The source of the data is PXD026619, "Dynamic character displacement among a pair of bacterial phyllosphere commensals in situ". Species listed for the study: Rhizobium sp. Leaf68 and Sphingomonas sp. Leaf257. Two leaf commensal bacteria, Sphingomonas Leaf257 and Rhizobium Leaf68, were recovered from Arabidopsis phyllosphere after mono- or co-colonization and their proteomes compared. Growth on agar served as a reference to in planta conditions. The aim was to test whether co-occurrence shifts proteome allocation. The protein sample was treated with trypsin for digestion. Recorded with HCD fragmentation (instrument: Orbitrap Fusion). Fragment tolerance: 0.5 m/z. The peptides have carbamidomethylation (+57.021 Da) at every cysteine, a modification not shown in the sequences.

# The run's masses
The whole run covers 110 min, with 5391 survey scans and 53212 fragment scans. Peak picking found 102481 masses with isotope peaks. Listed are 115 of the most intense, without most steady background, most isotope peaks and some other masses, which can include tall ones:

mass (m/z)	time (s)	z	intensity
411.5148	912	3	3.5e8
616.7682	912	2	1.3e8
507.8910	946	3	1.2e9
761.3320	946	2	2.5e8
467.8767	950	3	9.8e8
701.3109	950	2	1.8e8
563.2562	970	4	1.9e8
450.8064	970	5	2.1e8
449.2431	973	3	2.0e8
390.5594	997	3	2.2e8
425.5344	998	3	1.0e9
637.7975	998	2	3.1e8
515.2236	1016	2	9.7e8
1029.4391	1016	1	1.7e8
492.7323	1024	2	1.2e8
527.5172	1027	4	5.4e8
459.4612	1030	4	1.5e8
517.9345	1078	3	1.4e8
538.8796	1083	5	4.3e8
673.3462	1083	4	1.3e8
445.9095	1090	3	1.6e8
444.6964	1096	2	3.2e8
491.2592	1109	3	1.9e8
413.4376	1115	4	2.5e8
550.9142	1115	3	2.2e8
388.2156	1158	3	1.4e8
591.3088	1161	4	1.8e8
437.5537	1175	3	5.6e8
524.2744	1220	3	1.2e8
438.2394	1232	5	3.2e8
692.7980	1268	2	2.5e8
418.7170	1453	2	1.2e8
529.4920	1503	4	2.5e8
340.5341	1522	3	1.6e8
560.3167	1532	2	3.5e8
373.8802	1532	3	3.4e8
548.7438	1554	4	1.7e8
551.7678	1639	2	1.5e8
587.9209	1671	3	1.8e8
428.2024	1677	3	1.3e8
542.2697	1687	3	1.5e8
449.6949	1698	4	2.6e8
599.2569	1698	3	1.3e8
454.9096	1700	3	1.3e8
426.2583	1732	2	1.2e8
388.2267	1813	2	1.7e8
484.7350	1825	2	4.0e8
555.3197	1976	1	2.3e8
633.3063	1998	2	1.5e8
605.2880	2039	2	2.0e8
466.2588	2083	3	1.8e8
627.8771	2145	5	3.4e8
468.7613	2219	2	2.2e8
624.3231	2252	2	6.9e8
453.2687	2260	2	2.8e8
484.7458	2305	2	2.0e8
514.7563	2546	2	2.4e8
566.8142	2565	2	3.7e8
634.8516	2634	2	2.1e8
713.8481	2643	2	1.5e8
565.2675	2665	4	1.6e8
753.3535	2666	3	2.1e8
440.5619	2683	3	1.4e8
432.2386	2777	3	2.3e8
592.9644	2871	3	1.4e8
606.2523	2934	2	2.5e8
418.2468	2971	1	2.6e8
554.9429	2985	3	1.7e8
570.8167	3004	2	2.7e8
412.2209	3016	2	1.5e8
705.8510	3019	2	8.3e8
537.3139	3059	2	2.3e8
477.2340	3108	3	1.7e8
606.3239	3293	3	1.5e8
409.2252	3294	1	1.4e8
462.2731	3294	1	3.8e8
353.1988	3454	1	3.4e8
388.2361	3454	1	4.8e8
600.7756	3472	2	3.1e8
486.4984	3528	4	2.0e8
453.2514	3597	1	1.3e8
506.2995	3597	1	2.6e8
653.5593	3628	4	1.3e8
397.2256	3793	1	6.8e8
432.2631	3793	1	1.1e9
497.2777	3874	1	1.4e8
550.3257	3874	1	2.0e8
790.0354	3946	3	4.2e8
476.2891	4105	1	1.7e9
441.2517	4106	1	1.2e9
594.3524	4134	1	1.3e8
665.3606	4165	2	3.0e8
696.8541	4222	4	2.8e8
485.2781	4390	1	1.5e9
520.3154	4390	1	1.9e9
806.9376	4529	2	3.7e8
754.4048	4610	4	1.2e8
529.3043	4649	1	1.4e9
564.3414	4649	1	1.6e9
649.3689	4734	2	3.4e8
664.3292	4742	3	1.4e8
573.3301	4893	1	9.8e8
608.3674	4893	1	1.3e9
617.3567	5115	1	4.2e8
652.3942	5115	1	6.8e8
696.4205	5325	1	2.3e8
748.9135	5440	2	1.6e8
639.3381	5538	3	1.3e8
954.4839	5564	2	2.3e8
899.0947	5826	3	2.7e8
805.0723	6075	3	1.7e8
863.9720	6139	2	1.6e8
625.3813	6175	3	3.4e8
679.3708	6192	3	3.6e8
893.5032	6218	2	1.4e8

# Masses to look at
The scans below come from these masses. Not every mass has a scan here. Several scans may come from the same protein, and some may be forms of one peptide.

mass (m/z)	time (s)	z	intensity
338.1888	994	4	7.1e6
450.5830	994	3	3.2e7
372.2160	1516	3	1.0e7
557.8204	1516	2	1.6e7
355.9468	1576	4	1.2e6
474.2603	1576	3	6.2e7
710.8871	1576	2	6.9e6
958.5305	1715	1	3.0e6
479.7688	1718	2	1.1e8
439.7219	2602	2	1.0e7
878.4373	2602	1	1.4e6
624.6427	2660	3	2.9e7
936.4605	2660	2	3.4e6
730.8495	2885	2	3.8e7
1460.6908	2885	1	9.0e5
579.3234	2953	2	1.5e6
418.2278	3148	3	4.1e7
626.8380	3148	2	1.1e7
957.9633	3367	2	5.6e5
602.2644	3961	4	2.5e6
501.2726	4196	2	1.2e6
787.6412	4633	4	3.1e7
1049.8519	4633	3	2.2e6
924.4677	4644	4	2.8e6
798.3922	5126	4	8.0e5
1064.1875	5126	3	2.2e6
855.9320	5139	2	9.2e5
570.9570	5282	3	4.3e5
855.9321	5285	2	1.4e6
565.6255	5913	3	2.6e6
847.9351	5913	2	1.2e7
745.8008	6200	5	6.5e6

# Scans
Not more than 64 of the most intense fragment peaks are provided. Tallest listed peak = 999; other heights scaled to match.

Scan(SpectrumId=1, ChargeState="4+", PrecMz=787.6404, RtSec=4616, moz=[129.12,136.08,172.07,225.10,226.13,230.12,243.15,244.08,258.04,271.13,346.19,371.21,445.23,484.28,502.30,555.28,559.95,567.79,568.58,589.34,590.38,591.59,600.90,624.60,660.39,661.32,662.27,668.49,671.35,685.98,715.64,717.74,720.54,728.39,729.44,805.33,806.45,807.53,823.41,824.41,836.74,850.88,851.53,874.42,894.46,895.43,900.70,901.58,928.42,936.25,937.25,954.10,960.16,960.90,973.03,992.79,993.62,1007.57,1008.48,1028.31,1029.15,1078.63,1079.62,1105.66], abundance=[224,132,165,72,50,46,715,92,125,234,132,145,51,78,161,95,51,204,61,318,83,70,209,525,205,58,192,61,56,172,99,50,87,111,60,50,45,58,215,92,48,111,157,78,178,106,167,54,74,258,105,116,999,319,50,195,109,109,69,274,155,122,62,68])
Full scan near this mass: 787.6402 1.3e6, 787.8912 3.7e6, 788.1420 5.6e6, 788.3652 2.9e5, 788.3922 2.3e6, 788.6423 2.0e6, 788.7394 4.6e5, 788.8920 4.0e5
Explained peaks:
346.19 y4
445.23 y5 +V
502.30 y6 +G
589.34 y7 +S
660.39 y8 +A
823.41 y9 +Y
894.46 y10 +A
1007.57 y11 +L
1078.63 y12 +A
715.64 y15++ +HDV
1105.66 y23++
960.16 y29+++
172.07 b3 +GGG
271.13 b4 +V
928.42 b19++
484.28 y6-H2O
805.33 y9-H2O
807.53 b9-H2O
850.88 b18-H2O++
243.15 a4
136.08 immonium Y
590.38 y7 isotope
661.32 y8 isotope
895.43 y10 isotope
1008.48 y11 isotope
1079.62 y12 isotope
Likeliest peptide: GGGVPCLIAIHQDASGNAHDVALAYASGVGGGR (almost certain)
Source protein: Ketol-acid reductoisomerase (ilvC, A0ABU5LRT0, Sphingomonas sanguinis)

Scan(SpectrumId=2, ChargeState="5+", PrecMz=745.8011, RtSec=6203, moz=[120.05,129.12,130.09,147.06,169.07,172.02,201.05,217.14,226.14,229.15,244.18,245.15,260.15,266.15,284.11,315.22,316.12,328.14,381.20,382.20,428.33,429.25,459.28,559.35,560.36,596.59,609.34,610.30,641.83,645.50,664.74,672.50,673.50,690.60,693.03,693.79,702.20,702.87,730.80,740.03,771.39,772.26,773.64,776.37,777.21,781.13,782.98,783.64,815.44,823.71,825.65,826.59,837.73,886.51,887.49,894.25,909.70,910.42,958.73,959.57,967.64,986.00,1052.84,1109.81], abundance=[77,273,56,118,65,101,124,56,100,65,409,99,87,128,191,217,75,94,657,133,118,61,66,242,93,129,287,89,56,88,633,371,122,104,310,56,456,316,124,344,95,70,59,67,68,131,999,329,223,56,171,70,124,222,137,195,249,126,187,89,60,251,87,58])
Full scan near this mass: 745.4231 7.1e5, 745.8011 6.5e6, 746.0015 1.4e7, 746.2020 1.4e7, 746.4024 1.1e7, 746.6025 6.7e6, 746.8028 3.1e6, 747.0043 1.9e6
Explained peaks:
147.06 y1 +K
244.18 y2 +P
315.22 y3 +A
428.33 y4 +I
559.35 y5 +M
672.50 y6 +I
771.39 y7 +V
886.51 y8 +D
641.83 y12++
690.60 y13++ +P
693.03 y19+++
172.02 b2 +GN
825.65 b17++
894.25 b18++ +H
596.59 b18+++
967.64 b19++ +F
645.50 b19+++
664.74 b20+++ +G
1052.84 b21++ +L
702.20 b21+++
740.03 b22+++ +I
782.98 b23+++ +E
815.44 b24+++ +P
909.70 b27+++ +PAD
129.12 y1-H2O
226.14 y2-H2O
958.73 b19-H2O++
120.05 immonium F
560.36 y5 isotope
673.50 y6 isotope
887.49 y8 isotope
Likeliest peptide: GNMKPGAALAFAHGLNVHFGLIEPPADIDVIMIAPK (almost certain)
Source protein: Ketol-acid reductoisomerase (ilvC, A0ABU5LRT0, Sphingomonas sanguinis)

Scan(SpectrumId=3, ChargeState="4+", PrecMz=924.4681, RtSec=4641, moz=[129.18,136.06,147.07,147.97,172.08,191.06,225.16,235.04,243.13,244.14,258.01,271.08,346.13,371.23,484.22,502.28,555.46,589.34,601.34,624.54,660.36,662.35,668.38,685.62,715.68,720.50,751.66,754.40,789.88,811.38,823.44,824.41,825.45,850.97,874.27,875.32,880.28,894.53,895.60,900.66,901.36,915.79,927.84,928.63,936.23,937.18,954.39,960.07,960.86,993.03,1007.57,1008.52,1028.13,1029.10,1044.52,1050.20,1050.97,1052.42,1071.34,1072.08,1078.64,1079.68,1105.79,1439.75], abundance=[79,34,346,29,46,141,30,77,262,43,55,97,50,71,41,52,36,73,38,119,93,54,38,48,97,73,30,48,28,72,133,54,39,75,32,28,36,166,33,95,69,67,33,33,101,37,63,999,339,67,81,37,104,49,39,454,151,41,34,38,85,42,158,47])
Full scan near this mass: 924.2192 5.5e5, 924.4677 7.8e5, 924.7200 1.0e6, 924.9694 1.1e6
Relative to scan 1, this peptide measures about 547.31 Da heavier. Recurring here: that scan's y7, y8, y9, y10, y11, y12, y15++ and y23++.
Explained peaks:
346.13 y4
502.28 y6 +GV
589.34 y7 +S
660.36 y8 +A
823.44 y9 +Y
894.53 y10 +A
1007.57 y11 +L
1078.64 y12 +A
715.68 y15++ +HDV
1105.79 y23++
1050.20 y33+++
147.07 b2++ +EY
662.35 b6
484.22 y6-H2O
1028.13 y22-H2O++
960.07 y29+++ or b18-H2O++
136.06 immonium Y
824.41 y9 isotope
895.60 y10 isotope
1008.52 y11 isotope
1079.68 y12 isotope
Likeliest peptide: EYVRGGGVPCLIAIHQDASGNAHDVALAYASGVGGGR (highly likely)
Source protein: Ketol-acid reductoisomerase (ilvC, A0ABU5LRT0, Sphingomonas sanguinis)

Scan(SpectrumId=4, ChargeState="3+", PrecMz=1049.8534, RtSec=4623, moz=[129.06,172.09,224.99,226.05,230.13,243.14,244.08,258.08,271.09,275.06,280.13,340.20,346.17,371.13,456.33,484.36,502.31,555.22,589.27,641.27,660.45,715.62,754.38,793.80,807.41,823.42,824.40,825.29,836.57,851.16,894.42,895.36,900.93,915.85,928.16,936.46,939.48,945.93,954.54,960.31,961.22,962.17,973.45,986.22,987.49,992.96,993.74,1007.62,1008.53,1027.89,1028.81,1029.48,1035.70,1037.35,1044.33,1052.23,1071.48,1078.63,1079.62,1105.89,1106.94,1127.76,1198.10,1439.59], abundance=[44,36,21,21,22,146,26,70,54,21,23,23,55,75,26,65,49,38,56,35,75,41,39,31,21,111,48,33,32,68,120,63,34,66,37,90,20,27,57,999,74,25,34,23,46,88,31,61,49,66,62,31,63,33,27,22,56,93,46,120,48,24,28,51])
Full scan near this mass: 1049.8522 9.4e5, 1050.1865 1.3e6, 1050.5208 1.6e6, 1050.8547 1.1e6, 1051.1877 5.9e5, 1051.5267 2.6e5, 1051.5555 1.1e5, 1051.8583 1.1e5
The same neutral mass as scan 1, in a different charge state and at about the same time. The peaks in common include scan 1's y4, y6, y7, y9, y10, y11, y12 and y23++.
Explained peaks:
346.17 y4
502.31 y6 +GV
589.27 y7 +S
823.42 y9 +YA
894.42 y10 +A
1007.62 y11 +L
1078.63 y12 +A
1105.89 y23++
992.96 y30+++
172.09 b3 +GGG
271.09 b4 +V
641.27 b7 +PCL
754.38 b8 +I
1035.70 b21++
1127.76 b23++ +AL
484.36 y6-H2O
807.41 b9-H2O
243.14 a4
340.20 a5
895.36 y10 isotope
1008.53 y11 isotope
1079.62 y12 isotope
Likeliest peptide: GGGVPCLIAIHQDASGNAHDVALAYASGVGGGR (almost certain)
Source protein: Ketol-acid reductoisomerase (ilvC, A0ABU5LRT0, Sphingomonas sanguinis)

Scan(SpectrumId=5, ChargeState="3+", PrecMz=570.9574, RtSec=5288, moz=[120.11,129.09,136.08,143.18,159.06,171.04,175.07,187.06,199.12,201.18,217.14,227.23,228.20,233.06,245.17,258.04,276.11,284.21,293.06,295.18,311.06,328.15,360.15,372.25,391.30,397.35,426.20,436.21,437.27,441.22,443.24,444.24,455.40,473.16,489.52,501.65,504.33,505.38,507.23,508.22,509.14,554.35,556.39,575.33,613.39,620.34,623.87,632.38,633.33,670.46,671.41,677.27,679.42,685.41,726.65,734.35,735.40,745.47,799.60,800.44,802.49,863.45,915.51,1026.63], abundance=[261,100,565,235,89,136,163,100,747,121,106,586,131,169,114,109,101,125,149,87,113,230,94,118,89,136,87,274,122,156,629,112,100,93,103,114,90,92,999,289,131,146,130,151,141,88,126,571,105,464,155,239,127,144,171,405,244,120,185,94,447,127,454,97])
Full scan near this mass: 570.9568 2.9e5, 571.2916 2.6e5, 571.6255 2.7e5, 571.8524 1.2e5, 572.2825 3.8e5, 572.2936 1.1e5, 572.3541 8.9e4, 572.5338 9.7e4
Explained peaks:
175.07 y1 +R
436.21 y3 +NM[+15.9949]
507.23 y4 +A
620.34 y5 +I
677.27 y6 +G
734.35 y7 +G
863.45 y8 +E
799.60 y14++
227.23 b2 +LI
441.22 b4 +VD
554.35 b5 +L
685.41 b6 +M
489.52 b8++ +YE
199.12 a2
136.08 immonium Y
508.22 y4 isotope
735.40 y7 isotope
Likeliest peptide: LIVDLMYEGGIANM[+15.9949]R (almost certain)
Source protein: Ketol-acid reductoisomerase (ilvC, A0ABU5LRT0, Sphingomonas sanguinis)

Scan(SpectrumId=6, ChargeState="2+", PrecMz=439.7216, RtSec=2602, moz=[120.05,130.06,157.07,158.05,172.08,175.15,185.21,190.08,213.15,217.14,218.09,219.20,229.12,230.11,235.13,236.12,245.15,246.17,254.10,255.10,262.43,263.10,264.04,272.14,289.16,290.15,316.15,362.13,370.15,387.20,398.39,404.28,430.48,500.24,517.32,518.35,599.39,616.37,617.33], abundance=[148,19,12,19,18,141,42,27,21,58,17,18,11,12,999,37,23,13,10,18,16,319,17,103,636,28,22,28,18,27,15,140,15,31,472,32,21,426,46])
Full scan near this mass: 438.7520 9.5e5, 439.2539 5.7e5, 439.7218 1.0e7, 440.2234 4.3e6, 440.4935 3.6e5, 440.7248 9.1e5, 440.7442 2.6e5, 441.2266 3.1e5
Explained peaks:
175.15 y1 +R
289.16 y2 +N
404.28 y3 +D
517.32 y4 +L
616.37 y5 +V
263.10 b2 +DF
362.13 b3 +V
272.14 y2-NH3
387.20 y3-NH3
500.24 y4-NH3
599.39 y5-NH3
245.15 b2-H2O
235.13 a2
120.05 immonium F
518.35 y4 isotope
617.33 y5 isotope
Likeliest peptide: DFVLDNR (almost certain)
Source protein: Ketol-acid reductoisomerase (ilvC, A0ABU5LRT0, Sphingomonas sanguinis)

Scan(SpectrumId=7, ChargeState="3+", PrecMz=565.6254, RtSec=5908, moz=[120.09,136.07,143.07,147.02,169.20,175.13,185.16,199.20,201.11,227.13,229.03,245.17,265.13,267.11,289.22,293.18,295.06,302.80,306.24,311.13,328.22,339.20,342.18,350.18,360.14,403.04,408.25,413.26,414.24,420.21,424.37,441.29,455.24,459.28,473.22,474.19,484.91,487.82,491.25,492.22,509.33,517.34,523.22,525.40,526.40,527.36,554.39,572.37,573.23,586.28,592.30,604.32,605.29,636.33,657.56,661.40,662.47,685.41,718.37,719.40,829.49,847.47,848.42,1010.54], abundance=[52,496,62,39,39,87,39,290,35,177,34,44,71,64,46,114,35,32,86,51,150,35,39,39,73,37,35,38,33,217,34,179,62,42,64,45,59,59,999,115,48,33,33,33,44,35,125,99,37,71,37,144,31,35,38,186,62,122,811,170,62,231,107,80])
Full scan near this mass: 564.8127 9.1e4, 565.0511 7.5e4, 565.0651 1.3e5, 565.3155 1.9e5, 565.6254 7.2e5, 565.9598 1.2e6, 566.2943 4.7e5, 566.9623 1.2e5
Against scan 5, this peptide measures about 16.00 Da lighter. The peaks in common include that scan's b2, b4, b5 and y1. Shifted by that mass: that scan's y3 to 420.21, y4 to 491.25, y5 to 604.32, y6 to 661.40, y7 to 718.37.
Explained peaks:
175.13 y1 +R
306.24 y2 +M
420.21 y3 +N
491.25 y4 +A
604.32 y5 +I
661.40 y6 +G
718.37 y7 +G
847.47 y8 +E
1010.54 y9 +Y
227.13 b2 +LI
441.29 b4 +VD
554.39 b5 +L
473.22 y4-H2O
586.28 y5-H2O
199.20 a2
526.40 a5
685.41 b6 or y12++
136.07 immonium Y
492.22 y4 isotope
605.29 y5 isotope
662.47 y6 isotope
719.40 y7 isotope
Likeliest peptide: LIVDLMYEGGIANMR (almost certain)
Source protein: Ketol-acid reductoisomerase (ilvC, A0ABU5LRT0, Sphingomonas sanguinis)

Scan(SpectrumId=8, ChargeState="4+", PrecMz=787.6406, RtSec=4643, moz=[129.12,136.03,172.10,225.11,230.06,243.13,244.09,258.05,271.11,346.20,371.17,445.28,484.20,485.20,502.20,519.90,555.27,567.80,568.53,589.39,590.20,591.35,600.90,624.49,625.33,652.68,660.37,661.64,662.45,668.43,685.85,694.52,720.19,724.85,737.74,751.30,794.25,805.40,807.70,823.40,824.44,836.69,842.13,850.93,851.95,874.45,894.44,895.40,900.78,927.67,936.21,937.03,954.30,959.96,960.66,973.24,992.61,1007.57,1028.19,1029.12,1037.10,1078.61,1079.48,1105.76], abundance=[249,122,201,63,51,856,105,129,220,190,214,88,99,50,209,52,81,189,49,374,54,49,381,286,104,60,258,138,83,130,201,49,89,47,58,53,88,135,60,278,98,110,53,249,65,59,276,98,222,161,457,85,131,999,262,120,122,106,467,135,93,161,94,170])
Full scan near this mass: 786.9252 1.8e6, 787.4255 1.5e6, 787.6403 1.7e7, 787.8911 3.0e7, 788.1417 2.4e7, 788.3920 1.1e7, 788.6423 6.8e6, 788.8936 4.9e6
Same precursor as scan 1 and at about the same time. The peaks in common include that scan's y7, y8, y9, y10, y11, y12, y23++ and y29+++.
Explained peaks:
346.20 y4
445.28 y5 +V
502.20 y6 +G
589.39 y7 +S
660.37 y8 +A
823.40 y9 +Y
894.44 y10 +A
1007.57 y11 +L
1078.61 y12 +A
973.24 y21++
1037.10 y22++ +Q
1105.76 y23++ +H
874.45 y27+++
959.96 y29+++ +PC
172.10 b3 +GGG
271.11 b4 +V
805.40 y9-H2O
1028.19 y22-H2O++
850.93 b18-H2O++
243.13 a4
836.69 y18++ or y26+++
136.03 immonium Y
590.20 y7 isotope
895.40 y10 isotope
1079.48 y12 isotope
Likeliest peptide: GGGVPCLIAIHQDASGNAHDVALAYASGVGGGR (almost certain)
Source protein: Ketol-acid reductoisomerase (ilvC, A0ABU5LRT0, Sphingomonas sanguinis)

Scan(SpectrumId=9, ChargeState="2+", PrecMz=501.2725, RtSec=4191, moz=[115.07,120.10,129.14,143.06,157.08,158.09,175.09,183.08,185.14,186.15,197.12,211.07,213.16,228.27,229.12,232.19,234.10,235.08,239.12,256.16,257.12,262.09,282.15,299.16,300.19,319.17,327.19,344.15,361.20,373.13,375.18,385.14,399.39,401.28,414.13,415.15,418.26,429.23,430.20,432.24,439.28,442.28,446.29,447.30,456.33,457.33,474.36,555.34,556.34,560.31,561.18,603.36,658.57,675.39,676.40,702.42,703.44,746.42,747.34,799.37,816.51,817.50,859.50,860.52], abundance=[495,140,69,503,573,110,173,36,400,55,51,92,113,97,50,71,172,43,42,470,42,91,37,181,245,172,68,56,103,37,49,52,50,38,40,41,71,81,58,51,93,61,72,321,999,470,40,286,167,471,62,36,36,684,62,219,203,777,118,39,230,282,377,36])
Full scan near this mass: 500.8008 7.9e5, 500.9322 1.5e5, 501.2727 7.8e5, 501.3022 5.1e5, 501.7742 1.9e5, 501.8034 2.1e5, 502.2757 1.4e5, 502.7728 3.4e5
Explained peaks:
175.09 y1 +R
232.19 y2 +G
319.17 y3 +S
447.30 y4 +Q
560.31 y5 +I
675.39 y6 +D
746.42 y7 +A
859.50 y8 +L
143.06 b1 +[+43.0058]-V
256.16 b2 +L
327.19 b3 +A
442.28 b4 +D
555.34 b5 +I
157.08 y1-H2O
429.23 y4-H2O
115.07 a1
228.27 a2
299.16 a3
561.18 y5 isotope
676.40 y6 isotope
747.34 y7 isotope
860.52 y8 isotope
Likeliest peptide: [+43.0058]-VLADIQSGR (highly likely)
Source protein: Ketol-acid reductoisomerase (ilvC, A0ABU5LRT0, Sphingomonas sanguinis)

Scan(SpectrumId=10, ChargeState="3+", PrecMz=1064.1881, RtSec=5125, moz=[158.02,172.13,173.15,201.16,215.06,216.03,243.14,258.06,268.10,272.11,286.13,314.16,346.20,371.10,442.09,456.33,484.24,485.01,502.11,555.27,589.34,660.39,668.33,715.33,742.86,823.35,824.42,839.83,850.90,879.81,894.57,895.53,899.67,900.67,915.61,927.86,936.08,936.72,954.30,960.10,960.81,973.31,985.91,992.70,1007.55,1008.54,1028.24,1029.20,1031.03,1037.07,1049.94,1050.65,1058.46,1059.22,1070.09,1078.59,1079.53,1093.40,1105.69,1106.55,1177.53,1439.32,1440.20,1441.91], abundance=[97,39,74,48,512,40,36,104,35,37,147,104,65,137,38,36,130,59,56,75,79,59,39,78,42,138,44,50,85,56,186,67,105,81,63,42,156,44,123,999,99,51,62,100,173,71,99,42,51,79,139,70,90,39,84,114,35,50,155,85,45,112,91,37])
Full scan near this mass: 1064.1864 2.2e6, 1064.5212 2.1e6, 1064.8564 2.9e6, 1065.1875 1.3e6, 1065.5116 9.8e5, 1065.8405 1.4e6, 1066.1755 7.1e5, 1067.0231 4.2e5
Relative to scan 4, this peptide measures about 43.00 Da heavier. The peaks in common include scan 4's y4, y7, y9, y10, y11, y12 and y23++. Shifted by that mass: scan 4's b3 to 215.06, b4 to 314.16.
Explained peaks:
346.20 y4
589.34 y7 +SGV
660.39 y8 +A
823.35 y9 +Y
894.57 y10 +A
1007.55 y11 +L
1078.59 y12 +A
1177.53 y13 +V
715.33 y15++ +HD
915.61 y20++
1037.07 y22++ +QD
1105.69 y23++ +H
1439.32 y29++
960.10 y29+++
158.02 b2 +[+43.0058]-GG
215.06 b3 +G
314.16 b4 +V
272.11 y3-NH3
484.24 y6-H2O
1028.24 y22-H2O++
286.13 a4 or b6++
1058.46 p-H2O+++
824.42 y9 isotope
895.53 y10 isotope
1008.54 y11 isotope
1079.53 y12 isotope
Likeliest peptide: [+43.0058]-GGGVPCLIAIHQDASGNAHDVALAYASGVGGGR (highly likely)
Source protein: Ketol-acid reductoisomerase (ilvC, A0ABU5LRT0, Sphingomonas sanguinis)

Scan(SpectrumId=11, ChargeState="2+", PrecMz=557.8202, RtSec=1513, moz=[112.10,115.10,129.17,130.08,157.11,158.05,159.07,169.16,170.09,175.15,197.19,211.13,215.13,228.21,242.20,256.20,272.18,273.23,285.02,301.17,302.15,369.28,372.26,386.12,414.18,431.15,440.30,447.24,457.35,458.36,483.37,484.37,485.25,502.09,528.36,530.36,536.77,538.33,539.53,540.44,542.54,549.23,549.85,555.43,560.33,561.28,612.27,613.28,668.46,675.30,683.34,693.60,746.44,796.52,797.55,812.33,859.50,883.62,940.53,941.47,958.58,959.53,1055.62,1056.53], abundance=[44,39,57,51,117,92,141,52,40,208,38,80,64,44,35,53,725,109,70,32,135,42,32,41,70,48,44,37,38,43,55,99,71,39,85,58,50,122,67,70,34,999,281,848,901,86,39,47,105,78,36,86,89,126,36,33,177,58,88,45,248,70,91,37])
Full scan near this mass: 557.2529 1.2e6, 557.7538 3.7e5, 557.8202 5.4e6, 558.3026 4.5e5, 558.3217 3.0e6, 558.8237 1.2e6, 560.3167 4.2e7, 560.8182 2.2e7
Relative to scan 9, the neutral mass is about 113.10 Da heavier. Shared peaks include that scan's y1, y4, y5, y6, y7 and y8. Moved by the same mass: that scan's b1 to 256.20 (b2 here), b2 to 369.28 (b3 here), b3 to 440.30 (b4 here), b4 to 555.43 (b5 here), b5 to 668.46 (b6 here).
Explained peaks:
175.15 y1 +R
447.24 y4 +QSG
560.33 y5 +I
675.30 y6 +D
746.44 y7 +A
859.50 y8 +L
958.58 y9 +V
256.20 b2 +RV
369.28 b3 +L
440.30 b4 +A
555.43 b5 +D
668.46 b6 +I
796.52 b7 +Q
883.62 b8 +S
940.53 b9 +G
157.11 y1-H2O
215.13 y2-NH3
301.17 y3-H2O
302.15 y3-NH3
538.33 b5-NH3
129.17 a1
228.21 a2
549.23 p-H2O++
561.28 y5 isotope
797.55 b7 isotope
959.53 y9 isotope
Likeliest peptide: RVLADIQSGR (almost certain)
Source protein: Ketol-acid reductoisomerase (ilvC, A0ABU5LRT0, Sphingomonas sanguinis)

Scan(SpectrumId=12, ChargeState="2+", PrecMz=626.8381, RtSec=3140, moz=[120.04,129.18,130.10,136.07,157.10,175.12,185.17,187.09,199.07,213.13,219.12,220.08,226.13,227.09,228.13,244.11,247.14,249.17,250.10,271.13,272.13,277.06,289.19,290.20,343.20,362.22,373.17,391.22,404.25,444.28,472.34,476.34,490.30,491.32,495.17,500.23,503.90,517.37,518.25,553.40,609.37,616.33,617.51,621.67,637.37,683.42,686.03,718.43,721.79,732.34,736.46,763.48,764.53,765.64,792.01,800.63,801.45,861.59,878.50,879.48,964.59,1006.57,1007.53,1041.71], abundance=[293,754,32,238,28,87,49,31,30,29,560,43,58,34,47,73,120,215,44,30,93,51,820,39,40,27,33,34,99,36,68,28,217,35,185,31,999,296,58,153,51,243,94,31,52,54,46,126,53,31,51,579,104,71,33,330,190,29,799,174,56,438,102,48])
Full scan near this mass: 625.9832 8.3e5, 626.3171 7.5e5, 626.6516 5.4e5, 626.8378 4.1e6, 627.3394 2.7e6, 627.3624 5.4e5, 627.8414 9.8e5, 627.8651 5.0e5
Relative to scan 6, the neutral mass is about 374.23 Da heavier. Shared peaks include scan 6's y1, y2, y3, y4 and y5. Moved by the same mass: scan 6's b2 to 637.37 (b5 here), b3 to 736.46 (b6 here).
Explained peaks:
175.12 y1 +R
289.19 y2 +N
404.25 y3 +D
517.37 y4 +L
616.33 y5 +V
763.48 y6 +F
878.50 y7 +D
1006.57 y8 +K
503.90 y8++
553.40 y9++ +V
247.14 b2 +FV
490.30 b4 +KD
637.37 b5 +F
736.46 b6 +V
964.59 b8 +LD
157.10 y1-H2O
271.13 y2-H2O
272.13 y2-NH3
500.23 y4-NH3
472.34 b4-H2O
718.43 b6-H2O
219.12 a2
609.37 a5
491.32 b4 isotope
518.25 y4 isotope
617.51 y5 isotope
764.53 y6 isotope
879.48 y7 isotope
1007.53 y8 isotope
Likeliest peptide: FVKDFVLDNR (almost certain)
Source protein: Ketol-acid reductoisomerase (ilvC, A0ABU5LRT0, Sphingomonas sanguinis)

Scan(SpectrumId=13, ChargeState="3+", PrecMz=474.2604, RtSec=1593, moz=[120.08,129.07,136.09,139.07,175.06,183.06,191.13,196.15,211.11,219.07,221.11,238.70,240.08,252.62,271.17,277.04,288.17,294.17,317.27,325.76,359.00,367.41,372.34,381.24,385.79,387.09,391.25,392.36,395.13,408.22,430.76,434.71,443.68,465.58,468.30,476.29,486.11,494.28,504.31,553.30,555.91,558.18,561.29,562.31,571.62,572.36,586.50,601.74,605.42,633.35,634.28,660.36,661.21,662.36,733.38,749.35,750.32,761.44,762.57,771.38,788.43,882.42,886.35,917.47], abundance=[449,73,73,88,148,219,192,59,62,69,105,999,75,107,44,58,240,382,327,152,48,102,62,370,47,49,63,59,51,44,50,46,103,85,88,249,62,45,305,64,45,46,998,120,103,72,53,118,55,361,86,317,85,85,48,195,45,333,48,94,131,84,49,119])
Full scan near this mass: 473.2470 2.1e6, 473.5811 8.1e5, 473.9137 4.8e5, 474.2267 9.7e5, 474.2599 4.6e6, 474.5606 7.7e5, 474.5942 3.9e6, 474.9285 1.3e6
Explained peaks:
175.06 y1 +R
288.17 y2 +L
561.29 y5 +GSE
660.36 y6 +V
788.43 y7 +Q
294.17 b2 +RH
391.25 b3 +P
196.15 b3++
633.35 b5 +IE
317.27 b5++
761.44 b6 +Q
381.24 b6++
430.76 b7++ +V
271.17 y2-NH3
771.38 y7-NH3
129.07 a1
476.29 a4
252.62 b4++ or y4++
504.31 y4 or b4
917.47 y8 or b8
468.30 p-H2O+++
562.31 y5 isotope
634.28 b5 isotope
661.21 y6 isotope
762.57 b6 isotope
Likeliest peptide: RHPIEQVGSELR (almost certain)
Source protein: Ketol-acid reductoisomerase (ilvC, A0ABU5LRT0, Sphingomonas sanguinis)

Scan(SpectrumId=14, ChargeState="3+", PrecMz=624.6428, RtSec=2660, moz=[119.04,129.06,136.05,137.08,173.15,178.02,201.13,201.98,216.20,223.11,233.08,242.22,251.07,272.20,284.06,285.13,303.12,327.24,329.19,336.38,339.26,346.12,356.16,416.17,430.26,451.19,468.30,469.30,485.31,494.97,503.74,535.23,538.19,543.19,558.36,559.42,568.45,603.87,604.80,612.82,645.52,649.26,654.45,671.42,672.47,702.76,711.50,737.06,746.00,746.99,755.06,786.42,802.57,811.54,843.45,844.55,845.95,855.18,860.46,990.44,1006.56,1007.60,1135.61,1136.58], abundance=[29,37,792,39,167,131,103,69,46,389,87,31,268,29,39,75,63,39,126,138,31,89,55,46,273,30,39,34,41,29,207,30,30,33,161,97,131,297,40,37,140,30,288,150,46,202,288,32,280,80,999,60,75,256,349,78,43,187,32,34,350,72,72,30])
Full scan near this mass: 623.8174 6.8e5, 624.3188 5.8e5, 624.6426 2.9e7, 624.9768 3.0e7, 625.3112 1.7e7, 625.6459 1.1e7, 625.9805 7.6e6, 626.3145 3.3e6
Explained peaks:
272.20 y2 +PR
329.19 y3 +G
430.26 y4 +T
558.36 y5 +K
671.42 y6 +I
786.42 y7 +D
843.45 y8 +G
1006.56 y9 +Y
1135.61 y10 +E
568.45 y10++
603.87 y11++ +A
654.45 y12++ +T
711.50 y13++ +N
755.06 y14++ +S
811.54 y15++ +I
855.18 y16++ +S
251.07 b2 +YS
451.19 b4 +IS
645.52 y12-H2O++
746.00 y14-H2O++
845.95 y16-H2O++
233.08 b2-H2O
346.12 b3-H2O
223.11 a2
336.38 y6++ or y9+++
503.74 y9++ or y14+++
136.05 immonium Y
672.47 y6 isotope
844.55 y8 isotope
1007.60 y9 isotope
1136.58 y10 isotope
Likeliest peptide: YSISNTAEYGDIKTGPR (almost certain)
Source protein: Ketol-acid reductoisomerase (ilvC, A0ABU5LRT0, Sphingomonas sanguinis)

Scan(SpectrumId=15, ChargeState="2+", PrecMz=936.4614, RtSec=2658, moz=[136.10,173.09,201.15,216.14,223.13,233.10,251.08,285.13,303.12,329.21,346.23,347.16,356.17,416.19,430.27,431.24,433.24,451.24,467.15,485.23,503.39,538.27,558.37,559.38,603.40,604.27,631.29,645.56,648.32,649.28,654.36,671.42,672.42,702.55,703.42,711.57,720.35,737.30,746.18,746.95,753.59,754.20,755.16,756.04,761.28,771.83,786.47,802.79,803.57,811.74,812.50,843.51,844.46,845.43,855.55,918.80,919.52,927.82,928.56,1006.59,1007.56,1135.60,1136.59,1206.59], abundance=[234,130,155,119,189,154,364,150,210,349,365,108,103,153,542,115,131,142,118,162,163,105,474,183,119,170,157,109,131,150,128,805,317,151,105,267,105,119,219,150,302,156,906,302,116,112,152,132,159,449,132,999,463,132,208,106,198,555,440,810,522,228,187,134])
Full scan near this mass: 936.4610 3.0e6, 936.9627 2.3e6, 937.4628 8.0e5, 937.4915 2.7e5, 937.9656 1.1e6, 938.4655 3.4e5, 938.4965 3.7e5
Same neutral mass as scan 14, in a different charge state and at about the same time. The peaks in common include that scan's y6, y7, y8, y9, y10, y13++, y14++ and y15++.
Explained peaks:
329.21 y3 +GPR
430.27 y4 +T
558.37 y5 +K
671.42 y6 +I
786.47 y7 +D
843.51 y8 +G
1006.59 y9 +Y
1135.60 y10 +E
1206.59 y11 +A
711.57 y13++ +NT
755.16 y14++ +S
811.74 y15++ +I
251.08 b2 +YS
451.24 b4 +IS
737.30 b7 +NTA
233.10 b2-H2O
346.23 b3-H2O
433.24 b4-H2O
648.32 b6-H2O
649.28 b6-NH3
720.35 b7-NH3
223.13 a2
654.36 y12++ or y6-NH3
927.82 p-H2O++
431.24 y4 isotope
559.38 y5 isotope
672.42 y6 isotope
844.46 y8 isotope
1007.56 y9 isotope
1136.59 y10 isotope
Likeliest peptide: YSISNTAEYGDIKTGPR (almost certain)
Source protein: Ketol-acid reductoisomerase (ilvC, A0ABU5LRT0, Sphingomonas sanguinis)

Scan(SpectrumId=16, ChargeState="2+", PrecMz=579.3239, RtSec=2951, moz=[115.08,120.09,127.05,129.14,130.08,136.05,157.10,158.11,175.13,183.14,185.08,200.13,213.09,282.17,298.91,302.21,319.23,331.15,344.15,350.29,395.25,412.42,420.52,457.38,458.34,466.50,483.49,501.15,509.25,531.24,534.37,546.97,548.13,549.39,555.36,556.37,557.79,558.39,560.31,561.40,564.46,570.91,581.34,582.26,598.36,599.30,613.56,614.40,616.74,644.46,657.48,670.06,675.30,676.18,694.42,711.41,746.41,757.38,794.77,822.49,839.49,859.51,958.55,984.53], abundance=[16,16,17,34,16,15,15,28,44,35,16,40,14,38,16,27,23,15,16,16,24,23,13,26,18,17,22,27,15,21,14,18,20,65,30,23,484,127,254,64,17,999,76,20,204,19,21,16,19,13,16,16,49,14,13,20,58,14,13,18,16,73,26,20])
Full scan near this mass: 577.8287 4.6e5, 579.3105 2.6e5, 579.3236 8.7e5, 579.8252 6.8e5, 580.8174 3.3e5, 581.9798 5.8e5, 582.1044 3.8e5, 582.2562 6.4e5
Relative to scan 11, the neutral mass is about 43.01 Da heavier. Shared peaks include scan 11's y1, y5, y6, y7, y8 and y9. Moved by the same mass: that scan's b3 to 412.42, b5 to 598.36.
Explained peaks:
175.13 y1 +R
319.23 y3 +SG
560.31 y5 +IQ
675.30 y6 +D
746.41 y7 +A
859.51 y8 +L
958.55 y9 +V
200.13 b1 +[+43.0058]-R
412.42 b3 +VL
598.36 b5 +AD
158.11 y1-NH3
302.21 y3-NH3
282.17 b2-NH3
395.25 b3-NH3
581.34 b5-NH3
561.40 y5 isotope
582.26 b5-NH3 isotope
599.30 b5 isotope
676.18 y6 isotope
Likeliest peptide: [+43.0058]-RVLADIQSGR (highly likely)
Source protein: Ketol-acid reductoisomerase (ilvC, A0ABU5LRT0, Sphingomonas sanguinis)

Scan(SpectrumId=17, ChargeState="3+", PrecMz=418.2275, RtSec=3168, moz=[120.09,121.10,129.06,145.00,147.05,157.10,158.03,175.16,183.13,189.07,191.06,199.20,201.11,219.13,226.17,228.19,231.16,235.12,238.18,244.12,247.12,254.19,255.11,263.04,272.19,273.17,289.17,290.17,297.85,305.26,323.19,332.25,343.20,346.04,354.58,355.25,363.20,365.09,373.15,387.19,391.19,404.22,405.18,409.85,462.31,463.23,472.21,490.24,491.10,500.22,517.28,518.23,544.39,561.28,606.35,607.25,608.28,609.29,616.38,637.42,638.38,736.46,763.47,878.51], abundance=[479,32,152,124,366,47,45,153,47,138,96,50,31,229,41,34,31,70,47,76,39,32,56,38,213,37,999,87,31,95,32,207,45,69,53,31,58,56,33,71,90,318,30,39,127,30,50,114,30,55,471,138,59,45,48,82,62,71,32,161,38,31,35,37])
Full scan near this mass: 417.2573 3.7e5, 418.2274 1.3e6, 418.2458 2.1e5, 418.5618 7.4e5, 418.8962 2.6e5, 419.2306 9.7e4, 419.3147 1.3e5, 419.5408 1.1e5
The same neutral mass as scan 12, in a different charge state and at about the same time. Shared peaks include that scan's b6, y1, y2, y3, y4, y5, y6 and y7.
Explained peaks:
175.16 y1 +R
289.17 y2 +N
404.22 y3 +D
517.28 y4 +L
616.38 y5 +V
763.47 y6 +F
878.51 y7 +D
247.12 b2 +FV
490.24 b4 +KD
637.42 b5 +F
736.46 b6 +V
157.10 y1-H2O
272.19 y2-NH3
387.19 y3-NH3
500.22 y4-NH3
219.13 a2
462.31 a4
120.09 immonium F
405.18 y3 isotope
491.10 b4 isotope
518.23 y4 isotope
638.38 b5 isotope
Likeliest peptide: FVKDFVLDNR (almost certain)
Source protein: Ketol-acid reductoisomerase (ilvC, A0ABU5LRT0, Sphingomonas sanguinis)

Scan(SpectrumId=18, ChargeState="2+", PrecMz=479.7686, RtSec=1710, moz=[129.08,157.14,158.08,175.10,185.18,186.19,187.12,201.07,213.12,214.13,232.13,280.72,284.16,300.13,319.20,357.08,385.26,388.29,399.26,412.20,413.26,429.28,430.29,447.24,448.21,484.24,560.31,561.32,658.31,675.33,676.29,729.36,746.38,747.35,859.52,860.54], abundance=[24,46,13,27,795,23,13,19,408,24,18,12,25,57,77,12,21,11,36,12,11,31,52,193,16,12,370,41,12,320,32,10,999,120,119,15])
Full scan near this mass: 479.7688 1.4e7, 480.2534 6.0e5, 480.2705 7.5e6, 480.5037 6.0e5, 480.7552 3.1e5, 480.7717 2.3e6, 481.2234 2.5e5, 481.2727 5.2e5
Relative to scan 9, the neutral mass is about 43.01 Da lighter. Recurring here: that scan's y1, y2, y3, y4, y5, y6, y7 and y8. Shifted by that mass: that scan's b2 to 213.12, b3 to 284.16, b4 to 399.26.
Explained peaks:
175.10 y1 +R
232.13 y2 +G
319.20 y3 +S
447.24 y4 +Q
560.31 y5 +I
675.33 y6 +D
746.38 y7 +A
859.52 y8 +L
213.12 b2 +VL
284.16 b3 +A
399.26 b4 +D
157.14 y1-H2O
429.28 y4-H2O
185.18 a2
448.21 y4 isotope
561.32 y5 isotope
676.29 y6 isotope
747.35 y7 isotope
860.54 y8 isotope
Likeliest peptide: VLADIQSGR (almost certain)
Source protein: Ketol-acid reductoisomerase (ilvC, A0ABU5LRT0, Sphingomonas sanguinis)

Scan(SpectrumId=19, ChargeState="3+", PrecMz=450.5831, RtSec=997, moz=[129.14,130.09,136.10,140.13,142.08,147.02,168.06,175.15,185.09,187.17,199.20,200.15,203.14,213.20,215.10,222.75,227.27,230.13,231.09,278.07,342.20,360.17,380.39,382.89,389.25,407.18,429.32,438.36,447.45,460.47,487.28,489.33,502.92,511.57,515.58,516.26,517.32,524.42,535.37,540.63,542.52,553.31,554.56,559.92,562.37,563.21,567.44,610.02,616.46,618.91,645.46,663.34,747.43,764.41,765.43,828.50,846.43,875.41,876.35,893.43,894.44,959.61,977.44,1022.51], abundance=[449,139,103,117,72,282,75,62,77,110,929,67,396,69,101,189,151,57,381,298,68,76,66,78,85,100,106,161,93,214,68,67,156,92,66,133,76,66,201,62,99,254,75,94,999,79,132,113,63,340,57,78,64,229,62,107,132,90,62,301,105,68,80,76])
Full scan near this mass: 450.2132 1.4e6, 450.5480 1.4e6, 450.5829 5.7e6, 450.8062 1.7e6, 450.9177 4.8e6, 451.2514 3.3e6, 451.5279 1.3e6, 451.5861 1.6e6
Explained peaks:
147.02 y1 +K
278.07 y2 +M
407.18 y3 +E
535.37 y4 +K
663.34 y5 +K
764.41 y6 +T
382.89 y6++
893.43 y7 +E
447.45 y7++
1022.51 y8 +E
511.57 y8++
562.37 y9++ +T
618.91 y10++ +I
227.27 b2 +II
129.14 y1-H2O
389.25 y3-H2O
438.36 y7-H2O++
502.92 y8-H2O++
553.31 y9-H2O++
610.02 y10-H2O++
199.20 a2
429.32 a4
765.43 y6 isotope
894.44 y7 isotope
Likeliest peptide: IITEETKKEMK (almost certain)
Source protein: Ketol-acid reductoisomerase (ilvC, A0ABU5LRT0, Sphingomonas sanguinis)

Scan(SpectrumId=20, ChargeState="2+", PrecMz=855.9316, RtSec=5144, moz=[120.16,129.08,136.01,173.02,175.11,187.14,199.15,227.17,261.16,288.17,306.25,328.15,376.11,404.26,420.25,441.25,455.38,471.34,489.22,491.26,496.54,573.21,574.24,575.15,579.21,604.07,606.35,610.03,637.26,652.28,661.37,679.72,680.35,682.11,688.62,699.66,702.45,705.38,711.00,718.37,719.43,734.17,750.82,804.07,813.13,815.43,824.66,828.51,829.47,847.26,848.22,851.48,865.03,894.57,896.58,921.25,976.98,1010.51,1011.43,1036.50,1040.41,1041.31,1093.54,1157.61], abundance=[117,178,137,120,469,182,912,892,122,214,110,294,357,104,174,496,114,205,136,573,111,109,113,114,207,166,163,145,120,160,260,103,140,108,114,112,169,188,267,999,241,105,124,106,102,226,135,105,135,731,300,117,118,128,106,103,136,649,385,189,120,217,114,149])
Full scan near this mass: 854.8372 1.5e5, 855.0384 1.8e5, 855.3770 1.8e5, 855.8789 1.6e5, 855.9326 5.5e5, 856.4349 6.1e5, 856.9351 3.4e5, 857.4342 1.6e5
Same neutral mass as scan 5, in a different charge state, but 2 min earlier. A modification may sit on another residue here, which would move the fragments between the two sites. Recurring here: that scan's b2, b4 and y1.
Explained peaks:
175.11 y1 +R
306.25 y2 +M
420.25 y3 +N
491.26 y4 +A
661.37 y6 +GI
718.37 y7 +G
1010.51 y9 +YE
1157.61 y10 +M[+15.9949]
579.21 y10++
227.17 b2 +LI
441.25 b4 +VD
288.17 y2-H2O
199.15 a2
136.01 immonium Y
719.43 y7 isotope
1011.43 y9 isotope
Likeliest peptide: LIVDLM[+15.9949]YEGGIANMR (almost certain)
Source protein: Ketol-acid reductoisomerase (ilvC, A0ABU5LRT0, Sphingomonas sanguinis)

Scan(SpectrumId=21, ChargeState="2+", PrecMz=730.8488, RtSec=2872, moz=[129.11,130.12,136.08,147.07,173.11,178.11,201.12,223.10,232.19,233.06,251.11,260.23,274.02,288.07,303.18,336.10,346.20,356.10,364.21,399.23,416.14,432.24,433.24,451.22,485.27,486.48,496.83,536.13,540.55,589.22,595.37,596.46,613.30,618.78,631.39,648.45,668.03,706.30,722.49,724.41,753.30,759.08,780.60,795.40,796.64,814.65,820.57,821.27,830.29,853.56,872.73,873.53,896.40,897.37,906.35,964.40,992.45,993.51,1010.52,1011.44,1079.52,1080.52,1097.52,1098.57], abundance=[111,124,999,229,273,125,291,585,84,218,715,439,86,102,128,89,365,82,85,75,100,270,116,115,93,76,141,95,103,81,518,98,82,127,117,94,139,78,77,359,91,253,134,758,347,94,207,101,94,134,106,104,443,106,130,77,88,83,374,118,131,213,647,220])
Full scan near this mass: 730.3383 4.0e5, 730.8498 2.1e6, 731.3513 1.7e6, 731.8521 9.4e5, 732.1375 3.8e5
Compared with scan 14, the neutral mass is about 411.22 Da lighter. Shared peaks include that scan's b2 and b4. Moved by the same mass: scan 14's y5 to 147.07 (y1 here), y6 to 260.23 (y2 here), y8 to 432.24 (y4 here), y9 to 595.37 (y5 here), y10 to 724.41 (y6 here).
Explained peaks:
147.07 y1 +K
260.23 y2 +I
432.24 y4 +GD
595.37 y5 +Y
724.41 y6 +E
795.40 y7 +A
896.40 y8 +T
1010.52 y9 +N
1097.52 y10 +S
251.11 b2 +YS
364.21 b3 +I
451.22 b4 +S
129.11 y1-H2O
130.12 y1-NH3
706.30 y6-H2O
992.45 y9-H2O
1079.52 y10-H2O
1080.52 y10-NH3
233.06 b2-H2O
346.20 b3-H2O
223.10 a2
596.46 y5 isotope
897.37 y8 isotope
1098.57 y10 isotope
Likeliest peptide: YSISNTAEYGDIK (almost certain)
Source protein: Ketol-acid reductoisomerase (ilvC, A0ABU5LRT0, Sphingomonas sanguinis)

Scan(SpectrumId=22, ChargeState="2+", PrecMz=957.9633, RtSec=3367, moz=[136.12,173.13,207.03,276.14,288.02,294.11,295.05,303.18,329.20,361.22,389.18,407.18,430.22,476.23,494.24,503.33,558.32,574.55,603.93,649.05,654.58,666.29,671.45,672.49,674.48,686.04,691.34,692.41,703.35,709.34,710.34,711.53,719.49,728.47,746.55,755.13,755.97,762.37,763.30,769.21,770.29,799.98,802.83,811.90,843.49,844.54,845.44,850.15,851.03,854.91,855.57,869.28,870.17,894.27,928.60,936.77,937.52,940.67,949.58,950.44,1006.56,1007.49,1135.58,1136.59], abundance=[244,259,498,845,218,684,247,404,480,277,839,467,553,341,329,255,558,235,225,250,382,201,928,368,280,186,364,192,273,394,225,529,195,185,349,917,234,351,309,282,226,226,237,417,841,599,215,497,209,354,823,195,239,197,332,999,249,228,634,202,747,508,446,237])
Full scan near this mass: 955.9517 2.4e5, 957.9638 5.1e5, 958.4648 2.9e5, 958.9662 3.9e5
Against scan 15, this peptide measures about 43.00 Da heavier. Shared peaks include scan 15's y5, y6, y8, y9, y10, y13++, y14++ and y15++. Shifted by that mass: scan 15's b2 to 294.11, b4 to 494.24.
Explained peaks:
329.20 y3 +GPR
430.22 y4 +T
558.32 y5 +K
671.45 y6 +I
843.49 y8 +GD
1006.56 y9 +Y
1135.58 y10 +E
603.93 y11++ +A
654.58 y12++ +T
711.53 y13++ +N
755.13 y14++ +S
811.90 y15++ +I
854.91 y16++ +S
207.03 b1 +[+43.0058]-Y
294.11 b2 +S
407.18 b3 +I
494.24 b4 +S
709.34 b6 +NT
276.14 b2-H2O
389.18 b3-H2O
476.23 b4-H2O
691.34 b6-H2O
762.37 b7-H2O
136.12 immonium Y
672.49 y6 isotope
692.41 b6-H2O isotope
710.34 b6 isotope
1007.49 y9 isotope
1136.59 y10 isotope
Likeliest peptide: [+43.0058]-YSISNTAEYGDIKTGPR (highly likely)
Source protein: Ketol-acid reductoisomerase (ilvC, A0ABU5LRT0, Sphingomonas sanguinis)

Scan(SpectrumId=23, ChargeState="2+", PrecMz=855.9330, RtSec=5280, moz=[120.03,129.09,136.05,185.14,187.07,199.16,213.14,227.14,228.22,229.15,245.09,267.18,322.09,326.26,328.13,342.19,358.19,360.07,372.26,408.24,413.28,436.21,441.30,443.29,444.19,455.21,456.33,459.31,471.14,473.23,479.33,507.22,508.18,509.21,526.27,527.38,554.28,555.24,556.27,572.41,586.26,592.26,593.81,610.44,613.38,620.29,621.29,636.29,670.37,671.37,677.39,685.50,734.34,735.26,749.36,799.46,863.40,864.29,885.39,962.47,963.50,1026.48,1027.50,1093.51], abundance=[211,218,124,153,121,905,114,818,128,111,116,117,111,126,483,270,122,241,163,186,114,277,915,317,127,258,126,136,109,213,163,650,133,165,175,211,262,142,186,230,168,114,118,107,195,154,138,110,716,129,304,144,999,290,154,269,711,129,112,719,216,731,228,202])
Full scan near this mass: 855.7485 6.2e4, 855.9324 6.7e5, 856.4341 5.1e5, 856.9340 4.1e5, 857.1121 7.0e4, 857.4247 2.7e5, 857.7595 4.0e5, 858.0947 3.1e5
The same neutral mass as scan 5, at another charge and at about the same time. Shared peaks include that scan's b6, y3, y4, y5, y6, y7, y8 and y14++.
Explained peaks:
322.09 y2 +M[+15.9949]R
436.21 y3 +N
507.22 y4 +A
620.29 y5 +I
677.39 y6 +G
734.34 y7 +G
863.40 y8 +E
1026.48 y9 +Y
799.46 y14++
227.14 b2 +LI
326.26 b3 +V
441.30 b4 +D
554.28 b5 +L
685.50 b6 +M
199.16 a2
413.28 a4
526.27 a5
136.05 immonium Y
508.18 y4 isotope
735.26 y7 isotope
864.29 y8 isotope
1027.50 y9 isotope
Likeliest peptide: LIVDLMYEGGIANM[+15.9949]R (almost certain)
Source protein: Ketol-acid reductoisomerase (ilvC, A0ABU5LRT0, Sphingomonas sanguinis)

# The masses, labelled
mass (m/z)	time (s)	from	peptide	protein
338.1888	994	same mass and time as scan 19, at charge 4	IITEETKKEMK	ilvC
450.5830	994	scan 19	IITEETKKEMK	ilvC
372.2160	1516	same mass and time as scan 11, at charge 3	RVLADIQSGR	ilvC
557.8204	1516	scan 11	RVLADIQSGR	ilvC
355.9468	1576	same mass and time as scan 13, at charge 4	RHPIEQVGSELR	ilvC
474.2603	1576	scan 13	RHPIEQVGSELR	ilvC
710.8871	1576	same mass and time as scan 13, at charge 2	RHPIEQVGSELR	ilvC
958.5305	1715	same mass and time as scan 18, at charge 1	VLADIQSGR	ilvC
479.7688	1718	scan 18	VLADIQSGR	ilvC
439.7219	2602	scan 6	DFVLDNR	ilvC
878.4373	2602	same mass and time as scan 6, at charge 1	DFVLDNR	ilvC
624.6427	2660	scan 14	YSISNTAEYGDIKTGPR	ilvC
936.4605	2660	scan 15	YSISNTAEYGDIKTGPR	ilvC
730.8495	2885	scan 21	YSISNTAEYGDIK	ilvC
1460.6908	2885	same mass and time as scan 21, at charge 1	YSISNTAEYGDIK	ilvC
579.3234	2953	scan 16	[+43.0058]-RVLADIQSGR	ilvC
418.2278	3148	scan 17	FVKDFVLDNR	ilvC
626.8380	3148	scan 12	FVKDFVLDNR	ilvC
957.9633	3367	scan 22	[+43.0058]-YSISNTAEYGDIKTGPR	ilvC
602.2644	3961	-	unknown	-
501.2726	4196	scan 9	[+43.0058]-VLADIQSGR	ilvC
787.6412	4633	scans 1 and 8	GGGVPCLIAIHQDASGNAHDVALAYASGVGGGR	ilvC
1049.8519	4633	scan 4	GGGVPCLIAIHQDASGNAHDVALAYASGVGGGR	ilvC
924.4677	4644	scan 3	EYVRGGGVPCLIAIHQDASGNAHDVALAYASGVGGGR	ilvC
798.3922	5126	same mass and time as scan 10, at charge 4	[+43.0058]-GGGVPCLIAIHQDASGNAHDVALAYASGVGGGR	ilvC
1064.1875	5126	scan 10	[+43.0058]-GGGVPCLIAIHQDASGNAHDVALAYASGVGGGR	ilvC
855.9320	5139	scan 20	LIVDLM[+15.9949]YEGGIANMR	ilvC
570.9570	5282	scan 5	LIVDLMYEGGIANM[+15.9949]R	ilvC
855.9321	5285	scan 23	LIVDLMYEGGIANM[+15.9949]R	ilvC
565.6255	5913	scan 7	LIVDLMYEGGIANMR	ilvC
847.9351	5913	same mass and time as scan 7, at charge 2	LIVDLMYEGGIANMR	ilvC
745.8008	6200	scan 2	GNMKPGAALAFAHGLNVHFGLIEPPADIDVIMIAPK	ilvC

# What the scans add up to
- Scans 1, 2, 3, 4, 5, 6, 7, 8, 9, 10, 11, 12, 13, 14, 15, 16, 17, 18, 19, 20, 21, 22 and 23: 12 peptides of Ketol-acid reductoisomerase (ilvC, A0ABU5LRT0, Sphingomonas sanguinis). These scans cover residues 96-131, 140-176, 234-296 and 311-322 of its 339 residues.